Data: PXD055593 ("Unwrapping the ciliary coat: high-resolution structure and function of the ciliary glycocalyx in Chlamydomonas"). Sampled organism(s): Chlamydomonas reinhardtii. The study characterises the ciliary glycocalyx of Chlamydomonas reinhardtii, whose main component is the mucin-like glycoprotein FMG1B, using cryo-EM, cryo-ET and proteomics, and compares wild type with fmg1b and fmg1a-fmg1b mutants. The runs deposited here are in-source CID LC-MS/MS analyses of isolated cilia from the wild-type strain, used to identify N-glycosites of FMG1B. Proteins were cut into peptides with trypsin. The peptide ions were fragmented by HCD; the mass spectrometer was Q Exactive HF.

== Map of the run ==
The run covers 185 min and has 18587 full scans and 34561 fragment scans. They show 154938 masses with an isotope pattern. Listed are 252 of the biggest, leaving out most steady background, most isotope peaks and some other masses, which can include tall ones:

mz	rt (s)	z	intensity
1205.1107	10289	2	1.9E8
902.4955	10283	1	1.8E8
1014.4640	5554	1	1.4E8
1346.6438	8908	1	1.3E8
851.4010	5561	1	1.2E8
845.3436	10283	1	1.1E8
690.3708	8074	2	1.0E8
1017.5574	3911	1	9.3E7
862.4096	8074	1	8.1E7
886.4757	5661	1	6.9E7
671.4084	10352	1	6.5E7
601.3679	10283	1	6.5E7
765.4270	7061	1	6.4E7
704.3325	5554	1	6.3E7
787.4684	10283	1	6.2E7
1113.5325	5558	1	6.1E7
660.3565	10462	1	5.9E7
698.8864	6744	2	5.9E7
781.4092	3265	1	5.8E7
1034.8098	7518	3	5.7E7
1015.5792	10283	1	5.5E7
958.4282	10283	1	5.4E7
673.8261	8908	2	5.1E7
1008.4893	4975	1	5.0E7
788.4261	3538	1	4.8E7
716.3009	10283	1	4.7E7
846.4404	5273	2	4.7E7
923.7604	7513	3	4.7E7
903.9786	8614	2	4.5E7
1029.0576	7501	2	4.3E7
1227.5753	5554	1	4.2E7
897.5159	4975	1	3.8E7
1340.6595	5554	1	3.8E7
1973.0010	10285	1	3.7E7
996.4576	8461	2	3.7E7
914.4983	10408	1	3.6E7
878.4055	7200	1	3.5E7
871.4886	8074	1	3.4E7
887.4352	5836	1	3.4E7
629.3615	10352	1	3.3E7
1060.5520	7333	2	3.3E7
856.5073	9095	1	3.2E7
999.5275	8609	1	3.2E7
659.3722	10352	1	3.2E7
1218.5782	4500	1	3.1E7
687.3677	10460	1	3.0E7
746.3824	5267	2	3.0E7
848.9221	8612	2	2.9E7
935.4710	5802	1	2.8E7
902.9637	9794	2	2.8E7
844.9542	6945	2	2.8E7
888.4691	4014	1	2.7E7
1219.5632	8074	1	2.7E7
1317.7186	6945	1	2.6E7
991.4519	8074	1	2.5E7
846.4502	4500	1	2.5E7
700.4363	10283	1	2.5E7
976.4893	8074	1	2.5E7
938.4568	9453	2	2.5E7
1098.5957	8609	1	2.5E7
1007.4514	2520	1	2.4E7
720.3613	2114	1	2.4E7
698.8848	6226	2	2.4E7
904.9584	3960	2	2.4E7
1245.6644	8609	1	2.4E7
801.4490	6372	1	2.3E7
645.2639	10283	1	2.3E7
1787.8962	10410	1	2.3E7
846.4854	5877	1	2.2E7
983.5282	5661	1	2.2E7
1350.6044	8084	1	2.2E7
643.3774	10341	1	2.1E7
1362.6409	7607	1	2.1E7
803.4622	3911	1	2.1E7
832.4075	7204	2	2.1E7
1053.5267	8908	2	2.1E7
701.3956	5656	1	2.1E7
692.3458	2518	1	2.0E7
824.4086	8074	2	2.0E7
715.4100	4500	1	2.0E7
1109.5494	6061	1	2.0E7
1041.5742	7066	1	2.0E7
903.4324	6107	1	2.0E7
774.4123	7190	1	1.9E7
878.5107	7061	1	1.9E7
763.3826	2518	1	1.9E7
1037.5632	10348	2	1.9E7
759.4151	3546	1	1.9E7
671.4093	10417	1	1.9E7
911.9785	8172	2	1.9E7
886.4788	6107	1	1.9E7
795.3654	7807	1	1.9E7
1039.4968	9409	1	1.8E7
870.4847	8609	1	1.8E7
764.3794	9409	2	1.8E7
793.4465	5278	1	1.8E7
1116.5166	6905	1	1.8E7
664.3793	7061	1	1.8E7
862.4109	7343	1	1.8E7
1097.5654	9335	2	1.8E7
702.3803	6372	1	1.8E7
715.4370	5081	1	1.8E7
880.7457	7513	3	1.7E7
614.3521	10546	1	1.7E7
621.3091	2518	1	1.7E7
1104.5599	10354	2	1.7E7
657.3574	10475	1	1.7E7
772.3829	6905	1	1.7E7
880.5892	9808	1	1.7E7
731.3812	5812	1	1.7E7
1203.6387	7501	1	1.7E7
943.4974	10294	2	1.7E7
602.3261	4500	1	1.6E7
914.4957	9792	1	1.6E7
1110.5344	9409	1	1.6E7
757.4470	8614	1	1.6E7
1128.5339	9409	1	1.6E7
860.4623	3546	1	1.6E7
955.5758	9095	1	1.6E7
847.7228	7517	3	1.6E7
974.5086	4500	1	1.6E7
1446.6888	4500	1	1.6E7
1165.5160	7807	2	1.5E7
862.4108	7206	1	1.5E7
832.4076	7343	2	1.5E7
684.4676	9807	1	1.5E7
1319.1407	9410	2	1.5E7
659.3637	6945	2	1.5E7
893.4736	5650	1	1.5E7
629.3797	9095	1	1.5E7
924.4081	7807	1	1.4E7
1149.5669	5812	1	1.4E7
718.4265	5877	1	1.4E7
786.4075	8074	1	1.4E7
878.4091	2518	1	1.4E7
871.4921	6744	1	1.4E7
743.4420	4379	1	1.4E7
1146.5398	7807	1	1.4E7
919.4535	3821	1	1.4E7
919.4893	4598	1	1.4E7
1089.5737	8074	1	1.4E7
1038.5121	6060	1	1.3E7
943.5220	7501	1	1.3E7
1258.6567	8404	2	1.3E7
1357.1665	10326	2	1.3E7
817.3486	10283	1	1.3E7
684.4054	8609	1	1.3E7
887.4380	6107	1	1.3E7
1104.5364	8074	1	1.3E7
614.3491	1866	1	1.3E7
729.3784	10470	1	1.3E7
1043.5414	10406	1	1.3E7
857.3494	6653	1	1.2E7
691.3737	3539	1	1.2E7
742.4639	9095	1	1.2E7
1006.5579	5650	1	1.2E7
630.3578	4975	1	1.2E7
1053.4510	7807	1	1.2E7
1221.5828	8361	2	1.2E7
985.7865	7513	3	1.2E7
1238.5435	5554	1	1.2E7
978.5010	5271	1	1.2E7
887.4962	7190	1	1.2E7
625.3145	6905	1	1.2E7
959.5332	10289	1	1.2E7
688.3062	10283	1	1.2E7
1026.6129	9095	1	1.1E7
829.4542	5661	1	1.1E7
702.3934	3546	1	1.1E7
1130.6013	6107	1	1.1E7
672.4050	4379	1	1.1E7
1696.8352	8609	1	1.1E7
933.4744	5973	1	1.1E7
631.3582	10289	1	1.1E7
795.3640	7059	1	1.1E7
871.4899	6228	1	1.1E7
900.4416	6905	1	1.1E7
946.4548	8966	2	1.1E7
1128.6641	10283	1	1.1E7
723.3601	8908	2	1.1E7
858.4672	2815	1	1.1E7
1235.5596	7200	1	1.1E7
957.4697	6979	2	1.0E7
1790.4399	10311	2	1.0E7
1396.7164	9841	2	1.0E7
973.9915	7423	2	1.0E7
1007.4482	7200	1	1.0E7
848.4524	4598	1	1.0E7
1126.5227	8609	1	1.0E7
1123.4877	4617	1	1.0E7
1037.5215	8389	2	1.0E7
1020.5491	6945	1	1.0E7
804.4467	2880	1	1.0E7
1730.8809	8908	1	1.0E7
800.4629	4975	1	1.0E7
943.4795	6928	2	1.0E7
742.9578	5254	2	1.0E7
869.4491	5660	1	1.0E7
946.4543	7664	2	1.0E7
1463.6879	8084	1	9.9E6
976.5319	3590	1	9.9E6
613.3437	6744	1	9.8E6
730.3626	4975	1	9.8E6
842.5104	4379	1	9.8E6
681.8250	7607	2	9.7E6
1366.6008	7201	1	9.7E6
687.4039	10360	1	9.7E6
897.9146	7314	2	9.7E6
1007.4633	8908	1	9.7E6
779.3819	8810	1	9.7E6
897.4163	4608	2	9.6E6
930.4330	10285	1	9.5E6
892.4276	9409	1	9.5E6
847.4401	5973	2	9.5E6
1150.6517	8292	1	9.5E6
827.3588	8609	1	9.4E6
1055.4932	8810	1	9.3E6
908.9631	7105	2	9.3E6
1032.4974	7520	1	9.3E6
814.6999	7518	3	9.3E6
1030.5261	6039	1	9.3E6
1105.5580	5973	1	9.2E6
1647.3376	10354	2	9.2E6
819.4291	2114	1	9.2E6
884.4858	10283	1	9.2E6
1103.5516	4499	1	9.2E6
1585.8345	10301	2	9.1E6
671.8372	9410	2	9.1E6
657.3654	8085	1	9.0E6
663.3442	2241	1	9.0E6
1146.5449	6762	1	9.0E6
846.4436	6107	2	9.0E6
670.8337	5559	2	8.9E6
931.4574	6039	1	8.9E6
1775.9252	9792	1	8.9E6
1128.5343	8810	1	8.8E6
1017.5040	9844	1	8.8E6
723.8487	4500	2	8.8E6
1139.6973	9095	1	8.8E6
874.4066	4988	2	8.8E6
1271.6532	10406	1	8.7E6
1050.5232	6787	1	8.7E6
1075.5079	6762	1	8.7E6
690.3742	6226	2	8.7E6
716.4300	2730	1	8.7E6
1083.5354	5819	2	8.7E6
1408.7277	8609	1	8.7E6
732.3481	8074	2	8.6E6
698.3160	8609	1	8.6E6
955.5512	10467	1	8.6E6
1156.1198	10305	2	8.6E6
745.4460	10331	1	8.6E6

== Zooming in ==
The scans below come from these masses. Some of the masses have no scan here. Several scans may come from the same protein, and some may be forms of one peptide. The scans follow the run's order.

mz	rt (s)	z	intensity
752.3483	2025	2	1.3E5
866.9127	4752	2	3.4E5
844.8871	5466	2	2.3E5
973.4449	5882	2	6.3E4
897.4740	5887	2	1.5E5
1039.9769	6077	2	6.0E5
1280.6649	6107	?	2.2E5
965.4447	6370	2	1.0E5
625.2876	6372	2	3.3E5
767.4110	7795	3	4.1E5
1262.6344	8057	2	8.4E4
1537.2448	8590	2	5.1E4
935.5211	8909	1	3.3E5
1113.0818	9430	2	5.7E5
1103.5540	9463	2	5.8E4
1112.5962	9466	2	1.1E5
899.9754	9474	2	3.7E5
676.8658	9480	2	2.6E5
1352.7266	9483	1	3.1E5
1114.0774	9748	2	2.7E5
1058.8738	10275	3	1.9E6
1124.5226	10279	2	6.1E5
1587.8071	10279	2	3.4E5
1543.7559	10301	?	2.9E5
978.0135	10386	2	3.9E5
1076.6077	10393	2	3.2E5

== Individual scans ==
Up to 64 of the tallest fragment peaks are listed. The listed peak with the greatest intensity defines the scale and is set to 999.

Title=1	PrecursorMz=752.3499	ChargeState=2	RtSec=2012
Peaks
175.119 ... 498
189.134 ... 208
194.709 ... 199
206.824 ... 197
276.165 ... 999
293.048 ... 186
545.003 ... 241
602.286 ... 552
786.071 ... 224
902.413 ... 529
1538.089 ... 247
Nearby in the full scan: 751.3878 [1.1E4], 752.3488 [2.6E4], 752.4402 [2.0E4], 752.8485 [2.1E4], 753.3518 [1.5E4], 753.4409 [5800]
Shortlist:
- NYRPAANDPNDTR (highly likely)
Peak labels: 175.119 is y1 +R | 276.165 is y2 +T | 602.286 is y5 +PND | 902.413 is b8

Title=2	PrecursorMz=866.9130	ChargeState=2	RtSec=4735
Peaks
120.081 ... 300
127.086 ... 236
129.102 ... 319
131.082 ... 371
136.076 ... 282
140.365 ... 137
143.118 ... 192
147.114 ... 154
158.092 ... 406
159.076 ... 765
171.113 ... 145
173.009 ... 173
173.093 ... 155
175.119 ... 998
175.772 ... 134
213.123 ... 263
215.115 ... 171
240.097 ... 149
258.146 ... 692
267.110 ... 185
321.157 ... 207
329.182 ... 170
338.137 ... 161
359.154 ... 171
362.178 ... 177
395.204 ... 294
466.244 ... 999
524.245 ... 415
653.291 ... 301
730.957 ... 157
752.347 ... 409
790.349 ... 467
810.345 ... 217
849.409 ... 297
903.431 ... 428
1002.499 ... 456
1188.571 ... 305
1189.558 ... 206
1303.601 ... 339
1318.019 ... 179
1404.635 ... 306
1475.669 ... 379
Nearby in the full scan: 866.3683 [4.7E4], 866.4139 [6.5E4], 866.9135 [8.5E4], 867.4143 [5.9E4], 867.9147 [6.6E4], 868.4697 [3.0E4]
Shortlist:
- SAVATDADVLHEEGYR (almost certain)
Peak labels: 175.119 is y1 +R | 395.204 is y3 +GY | 524.245 is y4 +E | 653.291 is y5 +E | 790.349 is y6 +H | 903.431 is y7 +L | 1002.499 is y8 +V | 1188.571 is y10 +AD | 1303.601 is y11 +D | 1404.635 is y12 +T | 1475.669 is y13 +A | 159.076 is b2 +SA | 258.146 is b3 +V | 329.182 is b4 +A | 158.092 is y1-NH3 | 321.157 is y2-NH3 | 131.082 is a2 | 143.118 is int(AV-CO) | 171.113 is int(AV) | 173.093 is int(AT) | 267.110 is int(HE) | 359.154 is int(ATDA) | 136.076 is imm Y

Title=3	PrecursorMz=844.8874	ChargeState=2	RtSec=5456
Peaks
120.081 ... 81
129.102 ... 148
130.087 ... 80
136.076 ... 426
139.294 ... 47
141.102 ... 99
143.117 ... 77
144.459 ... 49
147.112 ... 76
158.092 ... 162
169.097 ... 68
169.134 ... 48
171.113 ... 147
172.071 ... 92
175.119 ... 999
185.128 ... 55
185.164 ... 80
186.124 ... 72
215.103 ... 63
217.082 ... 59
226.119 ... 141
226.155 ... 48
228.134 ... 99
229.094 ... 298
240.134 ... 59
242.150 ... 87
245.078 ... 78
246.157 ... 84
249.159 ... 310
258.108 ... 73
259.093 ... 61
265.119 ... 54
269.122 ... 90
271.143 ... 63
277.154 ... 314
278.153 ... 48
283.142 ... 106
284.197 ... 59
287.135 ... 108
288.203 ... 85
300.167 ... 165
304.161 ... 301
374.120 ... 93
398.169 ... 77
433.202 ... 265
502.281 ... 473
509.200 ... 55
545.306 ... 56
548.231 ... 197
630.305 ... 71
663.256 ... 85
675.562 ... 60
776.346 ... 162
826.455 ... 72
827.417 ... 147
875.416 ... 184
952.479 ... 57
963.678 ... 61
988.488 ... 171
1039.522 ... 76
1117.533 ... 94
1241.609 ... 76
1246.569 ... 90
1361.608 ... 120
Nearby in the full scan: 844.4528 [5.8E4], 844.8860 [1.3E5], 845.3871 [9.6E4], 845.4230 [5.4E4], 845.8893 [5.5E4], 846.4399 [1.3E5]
Shortlist:
- GGNVDEELVIDDEER (almost certain)
Peak labels: 175.119 is y1 +R | 304.161 is y2 +E | 433.202 is y3 +E | 548.231 is y4 +D | 663.256 is y5 +D | 776.346 is y6 +I | 875.416 is y7 +V | 988.488 is y8 +L | 1117.533 is y9 +E | 1246.569 is y10 +E | 1361.608 is y11 +D | 229.094 is b3 +GGN | 158.092 is y1-NH3 | 287.135 is y2-NH3 | 374.120 is int(DEE)

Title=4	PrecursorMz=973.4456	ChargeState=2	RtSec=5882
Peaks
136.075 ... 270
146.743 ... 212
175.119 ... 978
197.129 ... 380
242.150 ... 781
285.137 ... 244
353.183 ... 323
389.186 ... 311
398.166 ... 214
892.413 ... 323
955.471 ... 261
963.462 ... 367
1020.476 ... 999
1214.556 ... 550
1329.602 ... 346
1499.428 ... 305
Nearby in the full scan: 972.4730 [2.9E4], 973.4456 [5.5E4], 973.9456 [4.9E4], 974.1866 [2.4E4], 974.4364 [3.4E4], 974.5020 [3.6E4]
Shortlist:
- GALM[Oxidation]LDDGHGAEELSQMR (highly likely)
Peak labels: 175.119 is y1 +R | 892.413 is y7 | 963.462 is y8 +A | 1020.476 is y9 +G | 1214.556 is y11 +GH | 1329.602 is y12 +D | 242.150 is b3 +GAL | 389.186 is b4 +M[Oxidation]

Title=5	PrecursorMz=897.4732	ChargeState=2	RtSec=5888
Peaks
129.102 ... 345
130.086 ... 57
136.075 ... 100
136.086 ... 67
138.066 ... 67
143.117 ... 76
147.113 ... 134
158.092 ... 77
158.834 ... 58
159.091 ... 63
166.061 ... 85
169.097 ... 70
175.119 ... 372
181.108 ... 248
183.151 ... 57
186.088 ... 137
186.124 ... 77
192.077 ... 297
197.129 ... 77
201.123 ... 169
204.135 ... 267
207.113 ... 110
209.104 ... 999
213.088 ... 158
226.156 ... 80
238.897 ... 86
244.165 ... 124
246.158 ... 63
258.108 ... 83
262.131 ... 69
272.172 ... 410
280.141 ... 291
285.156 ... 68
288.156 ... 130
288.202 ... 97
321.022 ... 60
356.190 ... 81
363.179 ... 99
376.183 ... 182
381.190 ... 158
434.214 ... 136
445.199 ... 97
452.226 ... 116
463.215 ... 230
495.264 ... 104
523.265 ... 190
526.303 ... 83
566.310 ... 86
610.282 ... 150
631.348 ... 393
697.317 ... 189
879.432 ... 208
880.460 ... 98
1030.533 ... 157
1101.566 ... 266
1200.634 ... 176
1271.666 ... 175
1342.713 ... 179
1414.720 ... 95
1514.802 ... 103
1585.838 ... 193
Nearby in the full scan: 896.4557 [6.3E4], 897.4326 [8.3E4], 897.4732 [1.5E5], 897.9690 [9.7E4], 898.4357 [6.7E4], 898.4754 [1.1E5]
Shortlist:
- AHATAAAVAAAAADINASAR (almost certain)
Peak labels: 175.119 is y1 +R | 246.158 is y2 +A | 631.348 is y6 | 1030.533 is y11 | 1101.566 is y12 +A | 1200.634 is y13 +V | 1271.666 is y14 +A | 1342.713 is y15 +A | 1514.802 is y17 +TA | 1585.838 is y18 +A | 209.104 is b2 +AH | 280.141 is b3 +A | 381.190 is b4 +T | 452.226 is b5 +A | 523.265 is b6 +A | 158.092 is y1-NH3 | 262.131 is b3-H2O | 363.179 is b4-H2O | 434.214 is b5-H2O | 181.108 is a2 | 186.088 is int(NA) | 258.108 is int(AAD) | 285.156 is int(AAAA)

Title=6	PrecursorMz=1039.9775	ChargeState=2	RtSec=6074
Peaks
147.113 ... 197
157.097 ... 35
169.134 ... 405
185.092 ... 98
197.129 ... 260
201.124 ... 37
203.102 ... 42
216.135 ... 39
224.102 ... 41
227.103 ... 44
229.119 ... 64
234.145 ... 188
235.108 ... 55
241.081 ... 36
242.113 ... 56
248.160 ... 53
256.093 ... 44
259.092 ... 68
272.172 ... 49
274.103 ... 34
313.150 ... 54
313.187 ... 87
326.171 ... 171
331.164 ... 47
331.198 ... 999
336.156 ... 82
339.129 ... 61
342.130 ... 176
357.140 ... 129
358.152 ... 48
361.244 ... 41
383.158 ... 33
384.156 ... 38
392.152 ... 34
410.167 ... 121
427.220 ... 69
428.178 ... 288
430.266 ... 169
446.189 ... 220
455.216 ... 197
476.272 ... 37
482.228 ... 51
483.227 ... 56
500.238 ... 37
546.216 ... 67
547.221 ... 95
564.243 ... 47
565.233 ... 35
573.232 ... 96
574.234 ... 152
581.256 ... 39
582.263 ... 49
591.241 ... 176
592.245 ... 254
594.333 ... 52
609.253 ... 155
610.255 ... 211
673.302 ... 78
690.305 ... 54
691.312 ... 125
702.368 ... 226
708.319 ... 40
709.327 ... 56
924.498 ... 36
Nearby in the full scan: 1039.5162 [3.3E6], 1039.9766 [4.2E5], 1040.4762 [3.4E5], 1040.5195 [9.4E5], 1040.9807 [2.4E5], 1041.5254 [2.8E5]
Shortlist:
- PVEEVDASSFSNDPEDLTK (highly likely)
Peak labels: 147.113 is y1 +K | 248.160 is y2 +T | 361.244 is y3 +L | 476.272 is y4 +D | 702.368 is y6 +PE | 197.129 is b2 +PV | 326.171 is b3 +E | 455.216 is b4 +E | 169.134 is a2 | 427.220 is a4 | 256.093 is int(DAS-H2O) | 274.103 is int(DAS) | 342.130 is int(DPE)

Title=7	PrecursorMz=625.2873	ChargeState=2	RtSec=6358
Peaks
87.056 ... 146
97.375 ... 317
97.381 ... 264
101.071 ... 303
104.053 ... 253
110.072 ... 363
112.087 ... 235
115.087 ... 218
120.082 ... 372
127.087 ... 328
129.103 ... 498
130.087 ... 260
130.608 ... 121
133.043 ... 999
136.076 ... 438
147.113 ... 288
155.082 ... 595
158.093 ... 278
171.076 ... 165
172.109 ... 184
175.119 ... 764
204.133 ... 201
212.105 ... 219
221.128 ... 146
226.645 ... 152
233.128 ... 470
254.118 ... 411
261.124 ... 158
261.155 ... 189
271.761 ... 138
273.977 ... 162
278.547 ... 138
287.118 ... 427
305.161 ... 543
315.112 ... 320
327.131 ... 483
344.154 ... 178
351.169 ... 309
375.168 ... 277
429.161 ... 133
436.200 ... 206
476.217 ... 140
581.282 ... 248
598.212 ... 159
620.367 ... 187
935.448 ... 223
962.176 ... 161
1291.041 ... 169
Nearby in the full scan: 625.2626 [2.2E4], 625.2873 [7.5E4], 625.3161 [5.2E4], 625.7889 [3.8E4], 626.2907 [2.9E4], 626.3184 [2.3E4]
Shortlist:
- PGC[Carbamidomethyl]PYNTQAGGK (more likely than not)
Peak labels: 147.113 is y1 +K | 204.133 is y2 +G | 261.155 is y3 +G | 935.448 is y9 | 155.082 is b2 +PG | 315.112 is b3 +C[Carbamidomethyl] | 129.103 is y1-H2O | 130.087 is y1-NH3 | 127.087 is a2 | 287.118 is a3 | 344.154 is int(NTQ) | 375.168 is int(PYN) | 476.217 is int(PYNT) | 87.056 is imm N | 101.071 is imm Q | 133.043 is imm C(cam) | 136.076 is imm Y

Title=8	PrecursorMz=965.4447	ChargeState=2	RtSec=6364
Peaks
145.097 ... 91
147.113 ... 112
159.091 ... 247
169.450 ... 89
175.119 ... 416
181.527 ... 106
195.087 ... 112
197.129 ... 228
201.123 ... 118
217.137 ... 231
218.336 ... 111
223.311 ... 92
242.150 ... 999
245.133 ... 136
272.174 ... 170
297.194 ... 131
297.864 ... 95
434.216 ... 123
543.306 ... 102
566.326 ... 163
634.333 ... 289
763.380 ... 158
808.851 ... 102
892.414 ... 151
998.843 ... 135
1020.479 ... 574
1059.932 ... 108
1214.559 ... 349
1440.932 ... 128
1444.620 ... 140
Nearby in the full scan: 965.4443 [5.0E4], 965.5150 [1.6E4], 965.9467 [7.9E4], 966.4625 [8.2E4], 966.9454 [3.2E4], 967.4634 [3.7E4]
Compared with scan 4, the neutral mass is about 16.00 Da lighter. Shared peaks include scan 4's b3, y1, y7, y9 and y11.
Shortlist:
- GALMLDDGHGAEELSQMR (almost certain)
Peak labels: 175.119 is y1 +R | 434.216 is y3 +QM | 634.333 is y5 +LS | 763.380 is y6 +E | 892.414 is y7 +E | 1020.479 is y9 +GA | 1214.559 is y11 +GH | 1444.620 is y13 +DD | 242.150 is b3 +GAL | 195.087 is int(GH) | 201.123 is int(LS) | 217.137 is int(LM-CO) | 245.133 is int(LM)

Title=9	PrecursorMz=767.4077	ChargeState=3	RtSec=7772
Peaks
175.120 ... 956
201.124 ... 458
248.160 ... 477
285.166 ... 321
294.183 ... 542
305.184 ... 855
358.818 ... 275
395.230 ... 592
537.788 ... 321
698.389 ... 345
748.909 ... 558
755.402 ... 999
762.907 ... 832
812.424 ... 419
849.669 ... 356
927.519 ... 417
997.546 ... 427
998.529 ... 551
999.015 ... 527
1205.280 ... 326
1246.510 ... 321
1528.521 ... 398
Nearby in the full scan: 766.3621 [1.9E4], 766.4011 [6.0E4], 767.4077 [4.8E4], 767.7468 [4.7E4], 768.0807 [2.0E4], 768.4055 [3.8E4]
Shortlist:
- RQELIDELRLEEVVSADGTK (highly likely)
Peak labels: 248.160 is y2 +TK | 305.184 is y3 +G | 285.166 is b2 +RQ | 755.402 is b6 | 997.546 is b8 +EL | 698.389 is b11++ +RLE | 762.907 is b12++ +E | 812.424 is b13++ +V | 998.529 is b17++

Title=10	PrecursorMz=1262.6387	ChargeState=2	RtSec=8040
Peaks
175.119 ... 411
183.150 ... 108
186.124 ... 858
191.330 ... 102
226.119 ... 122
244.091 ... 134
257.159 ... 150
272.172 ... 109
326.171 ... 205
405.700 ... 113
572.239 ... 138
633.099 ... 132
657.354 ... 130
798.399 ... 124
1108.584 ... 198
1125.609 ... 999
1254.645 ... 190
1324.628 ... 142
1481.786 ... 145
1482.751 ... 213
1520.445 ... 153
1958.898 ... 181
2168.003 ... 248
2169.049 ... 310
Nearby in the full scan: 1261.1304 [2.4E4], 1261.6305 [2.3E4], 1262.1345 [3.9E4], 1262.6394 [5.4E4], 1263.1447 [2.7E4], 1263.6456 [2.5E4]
Shortlist:
- VAGKPIDMDDINEPPQELVTWR selected as M+1 (about even)
- VAGKPIDMDDIN[Deamidated]EPPQELVTWR (less likely)
The extra dalton could be deamidation or an isotope peak.
Peak labels (top candidate): 175.119 is y1 +R | 1125.609 is y9 | 1254.645 is y10 +E | 1481.786 is y12 +IN | 2168.003 is y18 | 1108.584 is y9-NH3 | 257.159 is int(AGK) | 326.171 is int(PID) | 572.239 is int(PIDMD)

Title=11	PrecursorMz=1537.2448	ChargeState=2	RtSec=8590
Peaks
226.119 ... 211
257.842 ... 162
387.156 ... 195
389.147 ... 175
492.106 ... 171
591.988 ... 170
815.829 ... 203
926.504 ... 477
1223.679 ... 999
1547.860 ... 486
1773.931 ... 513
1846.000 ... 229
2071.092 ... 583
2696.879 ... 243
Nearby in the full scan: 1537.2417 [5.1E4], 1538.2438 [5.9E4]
Shortlist:
- DGIMEQEEAPEAPEPQVPVTPGGVEQALR (about even)
Peak labels: 926.504 is y9 | 1223.679 is y12 +PVT | 1547.860 is y15 +PQV | 2071.092 is y20 | 226.119 is int(PQ)

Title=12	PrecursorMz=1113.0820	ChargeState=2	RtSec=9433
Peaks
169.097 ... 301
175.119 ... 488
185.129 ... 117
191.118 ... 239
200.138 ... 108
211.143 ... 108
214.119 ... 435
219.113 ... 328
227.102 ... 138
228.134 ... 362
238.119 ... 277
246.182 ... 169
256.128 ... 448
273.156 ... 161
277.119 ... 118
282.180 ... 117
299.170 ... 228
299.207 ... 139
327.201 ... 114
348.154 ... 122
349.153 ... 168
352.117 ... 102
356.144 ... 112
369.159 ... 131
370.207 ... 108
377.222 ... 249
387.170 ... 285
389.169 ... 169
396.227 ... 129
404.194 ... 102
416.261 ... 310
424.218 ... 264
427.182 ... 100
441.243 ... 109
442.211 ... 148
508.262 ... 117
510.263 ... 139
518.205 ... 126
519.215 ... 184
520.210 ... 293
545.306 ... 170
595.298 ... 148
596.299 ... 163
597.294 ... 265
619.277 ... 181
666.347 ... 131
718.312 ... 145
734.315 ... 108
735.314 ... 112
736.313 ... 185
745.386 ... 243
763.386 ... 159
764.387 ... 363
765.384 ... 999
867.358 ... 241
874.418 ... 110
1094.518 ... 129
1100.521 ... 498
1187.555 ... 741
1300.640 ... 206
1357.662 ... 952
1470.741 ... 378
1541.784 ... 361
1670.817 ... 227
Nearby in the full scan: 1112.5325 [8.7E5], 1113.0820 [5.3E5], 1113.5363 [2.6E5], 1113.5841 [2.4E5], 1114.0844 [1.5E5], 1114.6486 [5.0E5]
Shortlist:
- AAALNLEALGISPEEAEEAAVR selected as M+1 (almost certain)
Peak labels: 175.119 is y1 +R | 416.261 is y4 +AAV | 545.306 is y5 +E | 745.386 is y7 +AE | 874.418 is y8 +E | 1100.521 is y10 +PE | 1187.555 is y11 +S | 1300.640 is y12 +I | 1357.662 is y13 +G | 1470.741 is y14 +L | 1541.784 is y15 +A | 1670.817 is y16 +E | 214.119 is b3 +AAA | 327.201 is b4 +L | 441.243 is b5 +N | 424.218 is b5-NH3 | 666.347 is b7-NH3 | 299.207 is a4 | 299.170 is int(ALN) | 356.144 is int(PEE) | 370.207 is int(AALN) | 427.182 is int(PEEA)

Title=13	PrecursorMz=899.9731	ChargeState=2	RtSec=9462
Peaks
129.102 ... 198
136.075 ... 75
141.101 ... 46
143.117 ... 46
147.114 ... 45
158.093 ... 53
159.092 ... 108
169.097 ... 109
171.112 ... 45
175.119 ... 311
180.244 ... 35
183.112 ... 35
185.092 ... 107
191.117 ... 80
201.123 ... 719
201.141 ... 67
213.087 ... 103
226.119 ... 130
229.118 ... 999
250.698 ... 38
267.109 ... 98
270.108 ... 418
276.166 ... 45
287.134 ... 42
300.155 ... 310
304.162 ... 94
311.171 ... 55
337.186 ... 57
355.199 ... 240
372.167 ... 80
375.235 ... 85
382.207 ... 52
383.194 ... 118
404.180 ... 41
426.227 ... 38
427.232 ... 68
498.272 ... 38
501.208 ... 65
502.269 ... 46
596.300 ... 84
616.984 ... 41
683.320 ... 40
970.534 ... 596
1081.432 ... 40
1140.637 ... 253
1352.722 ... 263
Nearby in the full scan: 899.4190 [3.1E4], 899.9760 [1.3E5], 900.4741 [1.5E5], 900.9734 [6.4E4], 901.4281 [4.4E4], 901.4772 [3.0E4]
Shortlist:
- DLAFPDGLPAGLQEVTR (almost certain)
Peak labels: 175.119 is y1 +R | 276.166 is y2 +T | 375.235 is y3 +V | 970.534 is y9 | 1140.637 is y11 +GL | 1352.722 is y13 +PD | 229.118 is b2 +DL | 300.155 is b3 +A | 158.093 is y1-NH3 | 201.123 is a2 | 141.101 is int(PA-CO) | 143.117 is int(GL-CO) | 169.097 is int(PA) | 171.112 is int(GL) | 185.092 is int(PD-CO) | 213.087 is int(PD) | 226.119 is int(PAG) | 270.108 is int(PDG) | 383.194 is int(PDGL) | 596.300 is int(PAGLQE)

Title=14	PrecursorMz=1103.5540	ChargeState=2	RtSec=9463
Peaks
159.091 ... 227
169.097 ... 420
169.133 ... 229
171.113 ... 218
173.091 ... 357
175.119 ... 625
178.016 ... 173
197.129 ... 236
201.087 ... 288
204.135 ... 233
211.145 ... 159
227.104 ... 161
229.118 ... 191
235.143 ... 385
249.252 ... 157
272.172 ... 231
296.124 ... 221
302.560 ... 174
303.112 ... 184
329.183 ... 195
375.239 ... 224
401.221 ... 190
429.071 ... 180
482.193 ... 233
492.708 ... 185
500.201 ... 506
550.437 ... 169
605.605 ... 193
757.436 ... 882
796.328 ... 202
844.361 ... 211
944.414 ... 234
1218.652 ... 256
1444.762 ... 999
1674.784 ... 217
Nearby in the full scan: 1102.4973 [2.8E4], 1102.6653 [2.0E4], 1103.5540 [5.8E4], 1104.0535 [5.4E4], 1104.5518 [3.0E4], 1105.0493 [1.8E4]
Shortlist:
- YVPATDDPESFQVPVWSLR (highly likely)
Peak labels: 175.119 is y1 +R | 375.239 is y3 +SL | 757.436 is y6 +PVW | 1218.652 is y10 | 1444.762 is y12 +PE | 1674.784 is y14 +DD | 235.143 is a2 | 500.201 is int(PATDD) | 159.091 is imm W

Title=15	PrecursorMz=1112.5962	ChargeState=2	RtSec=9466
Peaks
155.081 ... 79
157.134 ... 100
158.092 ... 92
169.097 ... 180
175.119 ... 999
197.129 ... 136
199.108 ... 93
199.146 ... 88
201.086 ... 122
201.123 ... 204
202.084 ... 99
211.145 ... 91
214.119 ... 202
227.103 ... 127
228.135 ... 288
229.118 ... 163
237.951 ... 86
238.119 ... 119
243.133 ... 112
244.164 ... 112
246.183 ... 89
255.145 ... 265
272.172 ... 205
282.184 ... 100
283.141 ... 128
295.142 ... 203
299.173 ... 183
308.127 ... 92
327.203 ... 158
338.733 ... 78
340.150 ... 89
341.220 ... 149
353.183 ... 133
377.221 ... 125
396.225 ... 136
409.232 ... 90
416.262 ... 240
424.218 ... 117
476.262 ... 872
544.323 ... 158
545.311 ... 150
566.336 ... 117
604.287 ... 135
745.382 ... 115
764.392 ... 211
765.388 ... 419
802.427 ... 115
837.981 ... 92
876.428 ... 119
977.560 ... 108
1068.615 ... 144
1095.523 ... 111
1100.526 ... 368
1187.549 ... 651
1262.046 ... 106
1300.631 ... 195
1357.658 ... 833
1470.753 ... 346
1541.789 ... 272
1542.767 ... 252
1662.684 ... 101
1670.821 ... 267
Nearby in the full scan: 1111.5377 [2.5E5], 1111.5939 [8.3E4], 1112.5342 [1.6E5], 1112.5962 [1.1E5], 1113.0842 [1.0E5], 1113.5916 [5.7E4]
Shortlist:
- AAALNLEALGISPEEAEEAAVR (highly likely)
Peak labels: 175.119 is y1 +R | 416.262 is y4 +AAV | 545.311 is y5 +E | 745.382 is y7 +AE | 1100.526 is y10 +PEE | 1187.549 is y11 +S | 1300.631 is y12 +I | 1357.658 is y13 +G | 1470.753 is y14 +L | 1541.789 is y15 +A | 1670.821 is y16 +E | 214.119 is b3 +AAA | 327.203 is b4 +L | 158.092 is y1-NH3 | 424.218 is b5-NH3 | 199.108 is int(PE-CO) | 201.086 is int(EA) | 201.123 is int(IS) | 227.103 is int(PE) | 228.135 is int(LN) | 243.133 is int(LE) | 299.173 is int(ALN) | 341.220 is int(LNL)

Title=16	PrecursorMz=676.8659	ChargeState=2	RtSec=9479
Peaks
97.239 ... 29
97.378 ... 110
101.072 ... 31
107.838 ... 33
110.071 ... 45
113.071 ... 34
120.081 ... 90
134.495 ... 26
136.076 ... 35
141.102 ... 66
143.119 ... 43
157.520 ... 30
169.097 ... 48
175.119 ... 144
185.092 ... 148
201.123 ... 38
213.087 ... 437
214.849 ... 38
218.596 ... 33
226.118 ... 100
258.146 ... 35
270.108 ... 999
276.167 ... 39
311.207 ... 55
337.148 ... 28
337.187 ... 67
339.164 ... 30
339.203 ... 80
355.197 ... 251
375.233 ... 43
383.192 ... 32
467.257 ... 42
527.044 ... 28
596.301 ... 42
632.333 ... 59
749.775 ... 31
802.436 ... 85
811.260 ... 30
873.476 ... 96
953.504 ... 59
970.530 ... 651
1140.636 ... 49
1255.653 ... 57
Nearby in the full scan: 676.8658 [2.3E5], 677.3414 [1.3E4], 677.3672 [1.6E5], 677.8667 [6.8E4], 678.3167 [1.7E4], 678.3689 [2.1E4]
Against scan 13, this peptide measures about 446.21 Da lighter. Recurring here: scan 13's y1, y2, y3, y9 and y11.
Shortlist:
- PDGLPAGLQEVTR (almost certain)
Peak labels: 175.119 is y1 +R | 276.167 is y2 +T | 375.233 is y3 +V | 632.333 is y5 +QE | 802.436 is y7 +GL | 873.476 is y8 +A | 970.530 is y9 +P | 1140.636 is y11 +GL | 1255.653 is y12 +D | 213.087 is b2 +PD | 270.108 is b3 +G | 383.192 is b4 +L | 953.504 is y9-NH3 | 185.092 is a2 | 355.197 is a4 | 141.102 is int(PA-CO) | 169.097 is int(PA) | 201.123 is int(VT) | 226.118 is int(PAG) | 339.203 is int(GLPA) | 467.257 is int(PAGLQ) | 596.301 is int(PAGLQE) | 101.072 is imm Q

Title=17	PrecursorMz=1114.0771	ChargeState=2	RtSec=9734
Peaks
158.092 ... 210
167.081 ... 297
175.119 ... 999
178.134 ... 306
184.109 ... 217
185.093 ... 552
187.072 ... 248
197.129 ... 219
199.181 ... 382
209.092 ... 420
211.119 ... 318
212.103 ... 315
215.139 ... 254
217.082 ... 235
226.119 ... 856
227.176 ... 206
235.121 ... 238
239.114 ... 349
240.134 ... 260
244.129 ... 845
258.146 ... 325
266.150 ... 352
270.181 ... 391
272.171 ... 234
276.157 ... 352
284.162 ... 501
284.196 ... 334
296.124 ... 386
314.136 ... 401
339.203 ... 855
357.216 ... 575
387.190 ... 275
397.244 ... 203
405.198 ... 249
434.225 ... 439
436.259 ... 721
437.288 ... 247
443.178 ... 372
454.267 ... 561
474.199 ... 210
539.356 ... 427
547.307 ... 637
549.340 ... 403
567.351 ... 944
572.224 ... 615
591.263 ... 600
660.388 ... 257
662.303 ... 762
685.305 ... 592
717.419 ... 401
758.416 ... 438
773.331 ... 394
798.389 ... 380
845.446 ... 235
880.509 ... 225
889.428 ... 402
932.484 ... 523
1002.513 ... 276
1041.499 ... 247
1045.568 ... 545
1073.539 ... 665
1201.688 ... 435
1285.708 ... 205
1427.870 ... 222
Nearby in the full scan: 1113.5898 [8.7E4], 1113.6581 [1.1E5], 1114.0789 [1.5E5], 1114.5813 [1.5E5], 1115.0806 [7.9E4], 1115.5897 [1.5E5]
Shortlist:
- DKLPSEEELIALVQAGEEEK (almost certain)
Peak labels: 276.157 is y2 +EK | 405.198 is y3 +E | 591.263 is y5 +GE | 662.303 is y6 +A | 889.428 is y8 +VQ | 1002.513 is y9 +L | 1073.539 is y10 +A | 244.129 is b2 +DK | 357.216 is b3 +L | 454.267 is b4 +P | 258.146 is y2-H2O | 387.190 is y3-H2O | 773.331 is y7-NH3 | 226.119 is b2-H2O | 339.203 is b3-H2O | 436.259 is b4-H2O | 284.196 is int(ALV) | 296.124 is int(PSE-H2O) | 314.136 is int(PSE) | 443.178 is int(PSEE) | 572.224 is int(PSEEE) | 685.305 is int(PSEEEL)

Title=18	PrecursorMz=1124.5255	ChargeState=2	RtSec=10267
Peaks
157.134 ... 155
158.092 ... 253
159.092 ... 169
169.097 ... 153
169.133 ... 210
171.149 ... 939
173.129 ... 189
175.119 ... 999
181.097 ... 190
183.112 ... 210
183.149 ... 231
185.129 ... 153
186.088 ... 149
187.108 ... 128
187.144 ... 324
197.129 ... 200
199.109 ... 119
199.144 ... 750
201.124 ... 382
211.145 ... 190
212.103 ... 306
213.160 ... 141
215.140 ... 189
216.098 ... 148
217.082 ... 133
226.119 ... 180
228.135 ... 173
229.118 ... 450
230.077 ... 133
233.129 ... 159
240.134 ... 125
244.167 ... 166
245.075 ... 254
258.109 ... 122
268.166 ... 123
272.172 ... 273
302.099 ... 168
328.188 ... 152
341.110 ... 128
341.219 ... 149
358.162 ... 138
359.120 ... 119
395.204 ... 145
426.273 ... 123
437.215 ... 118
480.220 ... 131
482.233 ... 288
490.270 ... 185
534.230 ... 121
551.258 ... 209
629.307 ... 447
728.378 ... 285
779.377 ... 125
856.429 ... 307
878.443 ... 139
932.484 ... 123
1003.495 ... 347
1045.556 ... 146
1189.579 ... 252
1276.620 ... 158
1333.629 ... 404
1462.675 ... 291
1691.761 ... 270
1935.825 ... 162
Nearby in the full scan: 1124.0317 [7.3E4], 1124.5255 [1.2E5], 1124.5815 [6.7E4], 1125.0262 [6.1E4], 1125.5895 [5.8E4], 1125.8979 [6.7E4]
Shortlist:
- VVLDEGGDEGSWFQVFSGYR selected as M+1 (almost certain)
Peak labels: 175.119 is y1 +R | 395.204 is y3 +GY | 482.233 is y4 +S | 629.307 is y5 +F | 728.378 is y6 +V | 856.429 is y7 +Q | 1003.495 is y8 +F | 1189.579 is y9 +W | 1276.620 is y10 +S | 1333.629 is y11 +G | 1462.675 is y12 +E | 1691.761 is y15 +GGD | 1935.825 is y17 +DE | 199.144 is b2 +VV | 158.092 is y1-NH3 | 171.149 is a2 | 201.124 is int(LD-CO) | 213.160 is int(VL) | 217.082 is int(DE-CO) | 228.135 is int(QV) | 229.118 is int(LD) | 230.077 is int(GGD) | 245.075 is int(DE) | 302.099 is int(DEG) | 328.188 is int(VLD) | 358.162 is int(LDE) | 359.120 is int(DEGG) | 159.092 is imm W

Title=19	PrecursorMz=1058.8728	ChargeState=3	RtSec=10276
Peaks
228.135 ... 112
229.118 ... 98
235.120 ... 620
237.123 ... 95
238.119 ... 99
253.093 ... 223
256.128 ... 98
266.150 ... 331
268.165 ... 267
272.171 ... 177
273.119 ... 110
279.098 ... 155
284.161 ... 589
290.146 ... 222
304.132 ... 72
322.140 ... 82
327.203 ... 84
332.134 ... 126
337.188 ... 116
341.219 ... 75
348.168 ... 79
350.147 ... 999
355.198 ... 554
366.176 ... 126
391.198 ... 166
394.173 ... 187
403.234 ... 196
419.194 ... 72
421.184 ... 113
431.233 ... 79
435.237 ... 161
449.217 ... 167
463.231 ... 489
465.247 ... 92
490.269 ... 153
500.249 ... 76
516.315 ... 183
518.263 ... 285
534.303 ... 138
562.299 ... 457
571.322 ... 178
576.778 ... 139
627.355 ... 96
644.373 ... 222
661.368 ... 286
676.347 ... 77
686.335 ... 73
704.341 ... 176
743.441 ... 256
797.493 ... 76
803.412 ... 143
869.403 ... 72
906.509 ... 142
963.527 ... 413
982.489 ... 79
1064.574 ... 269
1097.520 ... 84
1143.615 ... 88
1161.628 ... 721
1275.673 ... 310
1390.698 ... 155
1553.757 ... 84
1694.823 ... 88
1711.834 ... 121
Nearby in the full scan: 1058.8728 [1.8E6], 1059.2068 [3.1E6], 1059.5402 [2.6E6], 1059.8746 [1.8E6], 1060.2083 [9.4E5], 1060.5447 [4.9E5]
Shortlist:
- SPVAYWVPHDIVVGTYDNPTGYVQLIDR (almost certain)
Peak labels: 290.146 is y2 +DR | 403.234 is y3 +I | 516.315 is y4 +L | 644.373 is y5 +Q | 743.441 is y6 +V | 906.509 is y7 +Y | 963.527 is y8 +G | 1064.574 is y9 +T | 1161.628 is y10 +P | 1275.673 is y11 +N | 1390.698 is y12 +D | 1553.757 is y13 +Y | 1711.834 is y15 +GT | 284.161 is b3 +SPV | 355.198 is b4 +A | 518.263 is b5 +Y | 704.341 is b6 +W | 803.412 is b7 +V | 576.778 is b10++ +PHD | 273.119 is y2-NH3 | 1143.615 is y10-H2O | 266.150 is b3-H2O | 337.188 is b4-H2O | 500.249 is b5-H2O | 686.335 is b6-H2O | 327.203 is a4 | 490.269 is a5 | 676.347 is a6 | 228.135 is int(VQ) | 229.118 is int(DI) | 235.120 is int(PH) | 238.119 is int(PTG-H2O) | 253.093 is int(HD) | 256.128 is int(PTG) | 268.165 is int(PVA) | 279.098 is int(YD) | 304.132 is int(GTY-H2O) | 322.140 is int(GTY) | 341.219 is int(VQL) | 350.147 is int(PHD) | 366.176 is int(HDI) | 391.198 is int(YVQ) | 419.194 is int(PTGY) | 421.184 is int(AYW) | 431.233 is int(PVAY) | 449.217 is int(YWV) | 463.231 is int(PHDI) | 465.247 is int(HDIV) | 562.299 is int(PHDIV) | 661.368 is int(PHDIVV)

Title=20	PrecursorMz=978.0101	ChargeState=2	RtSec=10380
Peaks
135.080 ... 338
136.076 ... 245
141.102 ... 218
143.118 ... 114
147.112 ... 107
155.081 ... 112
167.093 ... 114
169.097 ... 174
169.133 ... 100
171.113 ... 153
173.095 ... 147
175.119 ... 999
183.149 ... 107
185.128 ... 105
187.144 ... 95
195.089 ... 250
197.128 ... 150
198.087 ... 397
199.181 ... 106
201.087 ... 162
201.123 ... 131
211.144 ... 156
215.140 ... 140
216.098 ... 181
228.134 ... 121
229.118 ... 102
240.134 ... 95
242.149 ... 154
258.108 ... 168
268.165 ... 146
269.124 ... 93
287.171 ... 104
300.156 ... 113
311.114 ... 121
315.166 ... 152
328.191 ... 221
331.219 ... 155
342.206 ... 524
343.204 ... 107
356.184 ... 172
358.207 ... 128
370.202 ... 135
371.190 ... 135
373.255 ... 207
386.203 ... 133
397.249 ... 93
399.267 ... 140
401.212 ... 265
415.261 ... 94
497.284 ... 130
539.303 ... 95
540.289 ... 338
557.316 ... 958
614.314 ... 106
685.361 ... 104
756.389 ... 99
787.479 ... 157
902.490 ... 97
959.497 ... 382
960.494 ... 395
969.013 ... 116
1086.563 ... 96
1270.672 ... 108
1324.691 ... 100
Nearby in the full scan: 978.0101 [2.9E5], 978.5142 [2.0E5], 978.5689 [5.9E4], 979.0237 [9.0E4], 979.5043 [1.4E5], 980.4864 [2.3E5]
Shortlist:
- GSAVAEVAAILAETDPERR (almost certain)
Peak labels: 175.119 is y1 +R | 331.219 is y2 +R | 557.316 is y4 +PE | 1086.563 is y9 | 1270.672 is y11 +AI | 216.098 is b3 +GSA | 315.166 is b4 +V | 386.203 is b5 +A | 614.314 is b7 +EV | 756.389 is b9 +AA | 539.303 is y4-H2O | 540.289 is y4-NH3 | 1324.691 is y12-NH3 | 198.087 is b3-H2O | 287.171 is a4 | 358.207 is a5 | 969.013 is precursor-H2O++ | 242.149 is int(AVA) | 300.156 is int(VAE) | 371.190 is int(AVAE)

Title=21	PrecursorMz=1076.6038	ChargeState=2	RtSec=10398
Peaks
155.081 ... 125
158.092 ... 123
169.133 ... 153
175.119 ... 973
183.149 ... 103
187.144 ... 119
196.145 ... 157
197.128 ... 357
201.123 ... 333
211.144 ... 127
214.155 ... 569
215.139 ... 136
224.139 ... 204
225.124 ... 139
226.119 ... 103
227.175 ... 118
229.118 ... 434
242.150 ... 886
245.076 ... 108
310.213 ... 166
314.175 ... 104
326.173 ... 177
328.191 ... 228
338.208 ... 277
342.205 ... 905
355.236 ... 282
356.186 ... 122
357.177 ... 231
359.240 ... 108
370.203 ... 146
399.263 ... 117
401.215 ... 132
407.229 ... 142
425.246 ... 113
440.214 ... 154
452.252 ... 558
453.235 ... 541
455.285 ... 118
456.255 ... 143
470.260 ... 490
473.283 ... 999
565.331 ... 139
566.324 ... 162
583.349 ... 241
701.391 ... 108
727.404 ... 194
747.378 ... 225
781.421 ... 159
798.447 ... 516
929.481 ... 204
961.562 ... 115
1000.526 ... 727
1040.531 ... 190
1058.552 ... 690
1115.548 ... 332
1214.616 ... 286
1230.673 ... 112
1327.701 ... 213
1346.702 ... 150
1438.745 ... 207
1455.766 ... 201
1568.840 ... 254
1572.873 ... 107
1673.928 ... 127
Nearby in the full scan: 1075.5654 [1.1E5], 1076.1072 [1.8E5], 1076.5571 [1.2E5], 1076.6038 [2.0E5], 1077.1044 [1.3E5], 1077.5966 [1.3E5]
Shortlist:
- QLLDIIQLVDAMPLDNLAR selected as M+1 (almost certain)
Peak labels: 175.119 is y1 +R | 359.240 is y3 +LA | 473.283 is y4 +N | 701.391 is y6 +LD | 798.447 is y7 +P | 929.481 is y8 +M | 1000.526 is y9 +A | 1115.548 is y10 +D | 1214.616 is y11 +V | 1327.701 is y12 +L | 1455.766 is y13 +Q | 1568.840 is y14 +I | 242.150 is b2 +QL | 355.236 is b3 +L | 470.260 is b4 +D | 583.349 is b5 +I | 158.092 is y1-NH3 | 456.255 is y4-NH3 | 781.421 is y7-NH3 | 1438.745 is y13-NH3 | 224.139 is b2-H2O | 225.124 is b2-NH3 | 338.208 is b3-NH3 | 452.252 is b4-H2O | 453.235 is b4-NH3 | 565.331 is b5-H2O | 566.324 is b5-NH3 | 214.155 is a2 | 183.149 is int(PL-CO) | 201.123 is int(LD-CO) | 211.144 is int(PL) | 227.175 is int(LL) | 229.118 is int(LD) | 326.173 is int(PLD) | 342.205 is int(LLD) | 440.214 is int(PLDN) | 455.285 is int(LLDI)

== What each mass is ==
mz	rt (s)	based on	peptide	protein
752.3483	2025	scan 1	NYRPAANDPNDTR	CFAP91
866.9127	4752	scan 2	SAVATDADVLHEEGYR	MIR domain-containing protein (A0A2K3CTW4)
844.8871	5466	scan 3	GGNVDEELVIDDEER	MIR domain-containing protein (A0A2K3CTW4)
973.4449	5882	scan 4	GALM[Oxidation]LDDGHGAEELSQMR	MIR domain-containing protein (A0A2K3CTW4)
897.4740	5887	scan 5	AHATAAAVAAAAADINASAR	CFAP91
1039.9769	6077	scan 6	PVEEVDASSFSNDPEDLTK	MIR domain-containing protein (A0A2K3CTW4)
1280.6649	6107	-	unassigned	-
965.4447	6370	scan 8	GALMLDDGHGAEELSQMR	MIR domain-containing protein (A0A2K3CTW4)
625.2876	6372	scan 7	PGC[Carbamidomethyl]PYNTQAGGK (uncertain)	FAS1 domain-containing protein (A0A2K3DDA0), if the peptide is right
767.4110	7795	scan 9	RQELIDELRLEEVVSADGTK	CFAP91
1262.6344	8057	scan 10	VAGKPIDMDDINEPPQELVTWR selected as M+1 (only a guess)	MIR domain-containing protein (A0A2K3CTW4), if the peptide is right
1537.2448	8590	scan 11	DGIMEQEEAPEAPEPQVPVTPGGVEQALR (uncertain)	MIR domain-containing protein (A0A2K3CTW4), if the peptide is right
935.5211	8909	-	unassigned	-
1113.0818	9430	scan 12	AAALNLEALGISPEEAEEAAVR selected as M+1	CFAP91
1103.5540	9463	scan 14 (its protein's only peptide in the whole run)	YVPATDDPESFQVPVWSLR	Uncharacterized protein (A0A2K3D186) (rests on one peptide)
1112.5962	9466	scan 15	AAALNLEALGISPEEAEEAAVR	CFAP91
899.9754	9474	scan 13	DLAFPDGLPAGLQEVTR	CFAP91
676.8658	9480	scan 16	PDGLPAGLQEVTR	CFAP91
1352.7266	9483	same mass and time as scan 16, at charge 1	PDGLPAGLQEVTR	CFAP91
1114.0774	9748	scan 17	DKLPSEEELIALVQAGEEEK	MIR domain-containing protein (A0A2K3CTW4)
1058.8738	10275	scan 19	SPVAYWVPHDIVVGTYDNPTGYVQLIDR	FAS1 domain-containing protein (A0A2K3DDA0)
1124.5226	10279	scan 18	VVLDEGGDEGSWFQVFSGYR selected as M+1	MIR domain-containing protein (A0A2K3CTW4)
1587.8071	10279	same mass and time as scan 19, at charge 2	SPVAYWVPHDIVVGTYDNPTGYVQLIDR	FAS1 domain-containing protein (A0A2K3DDA0)
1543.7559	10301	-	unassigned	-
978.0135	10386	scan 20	GSAVAEVAAILAETDPERR	CFAP91
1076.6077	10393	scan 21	QLLDIIQLVDAMPLDNLAR selected as M+1	MIR domain-containing protein (A0A2K3CTW4)

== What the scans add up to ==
- Scans 1, 5, 9, 12, 13, 15, 16 and 20: 7 peptides of Cilia- and flagella-associated protein 91 (CFAP91, A8IH47). These scans cover residues 72-84, 203-219, 569-588, 612-630, 642-661 and 732-753 of its 1029 residues.
- Scans 2, 3, 4, 6, 8, 17, 18 and 21: 7 peptides of MIR domain-containing protein (CHLRE_16g665450v5, A0A2K3CTW4). These scans cover residues 191-210, 462-477, 594-613, 852-870, 1053-1067, 1107-1125 and 2019-2036 of its 3210 residues. Scans 10 and 11 may belong here too.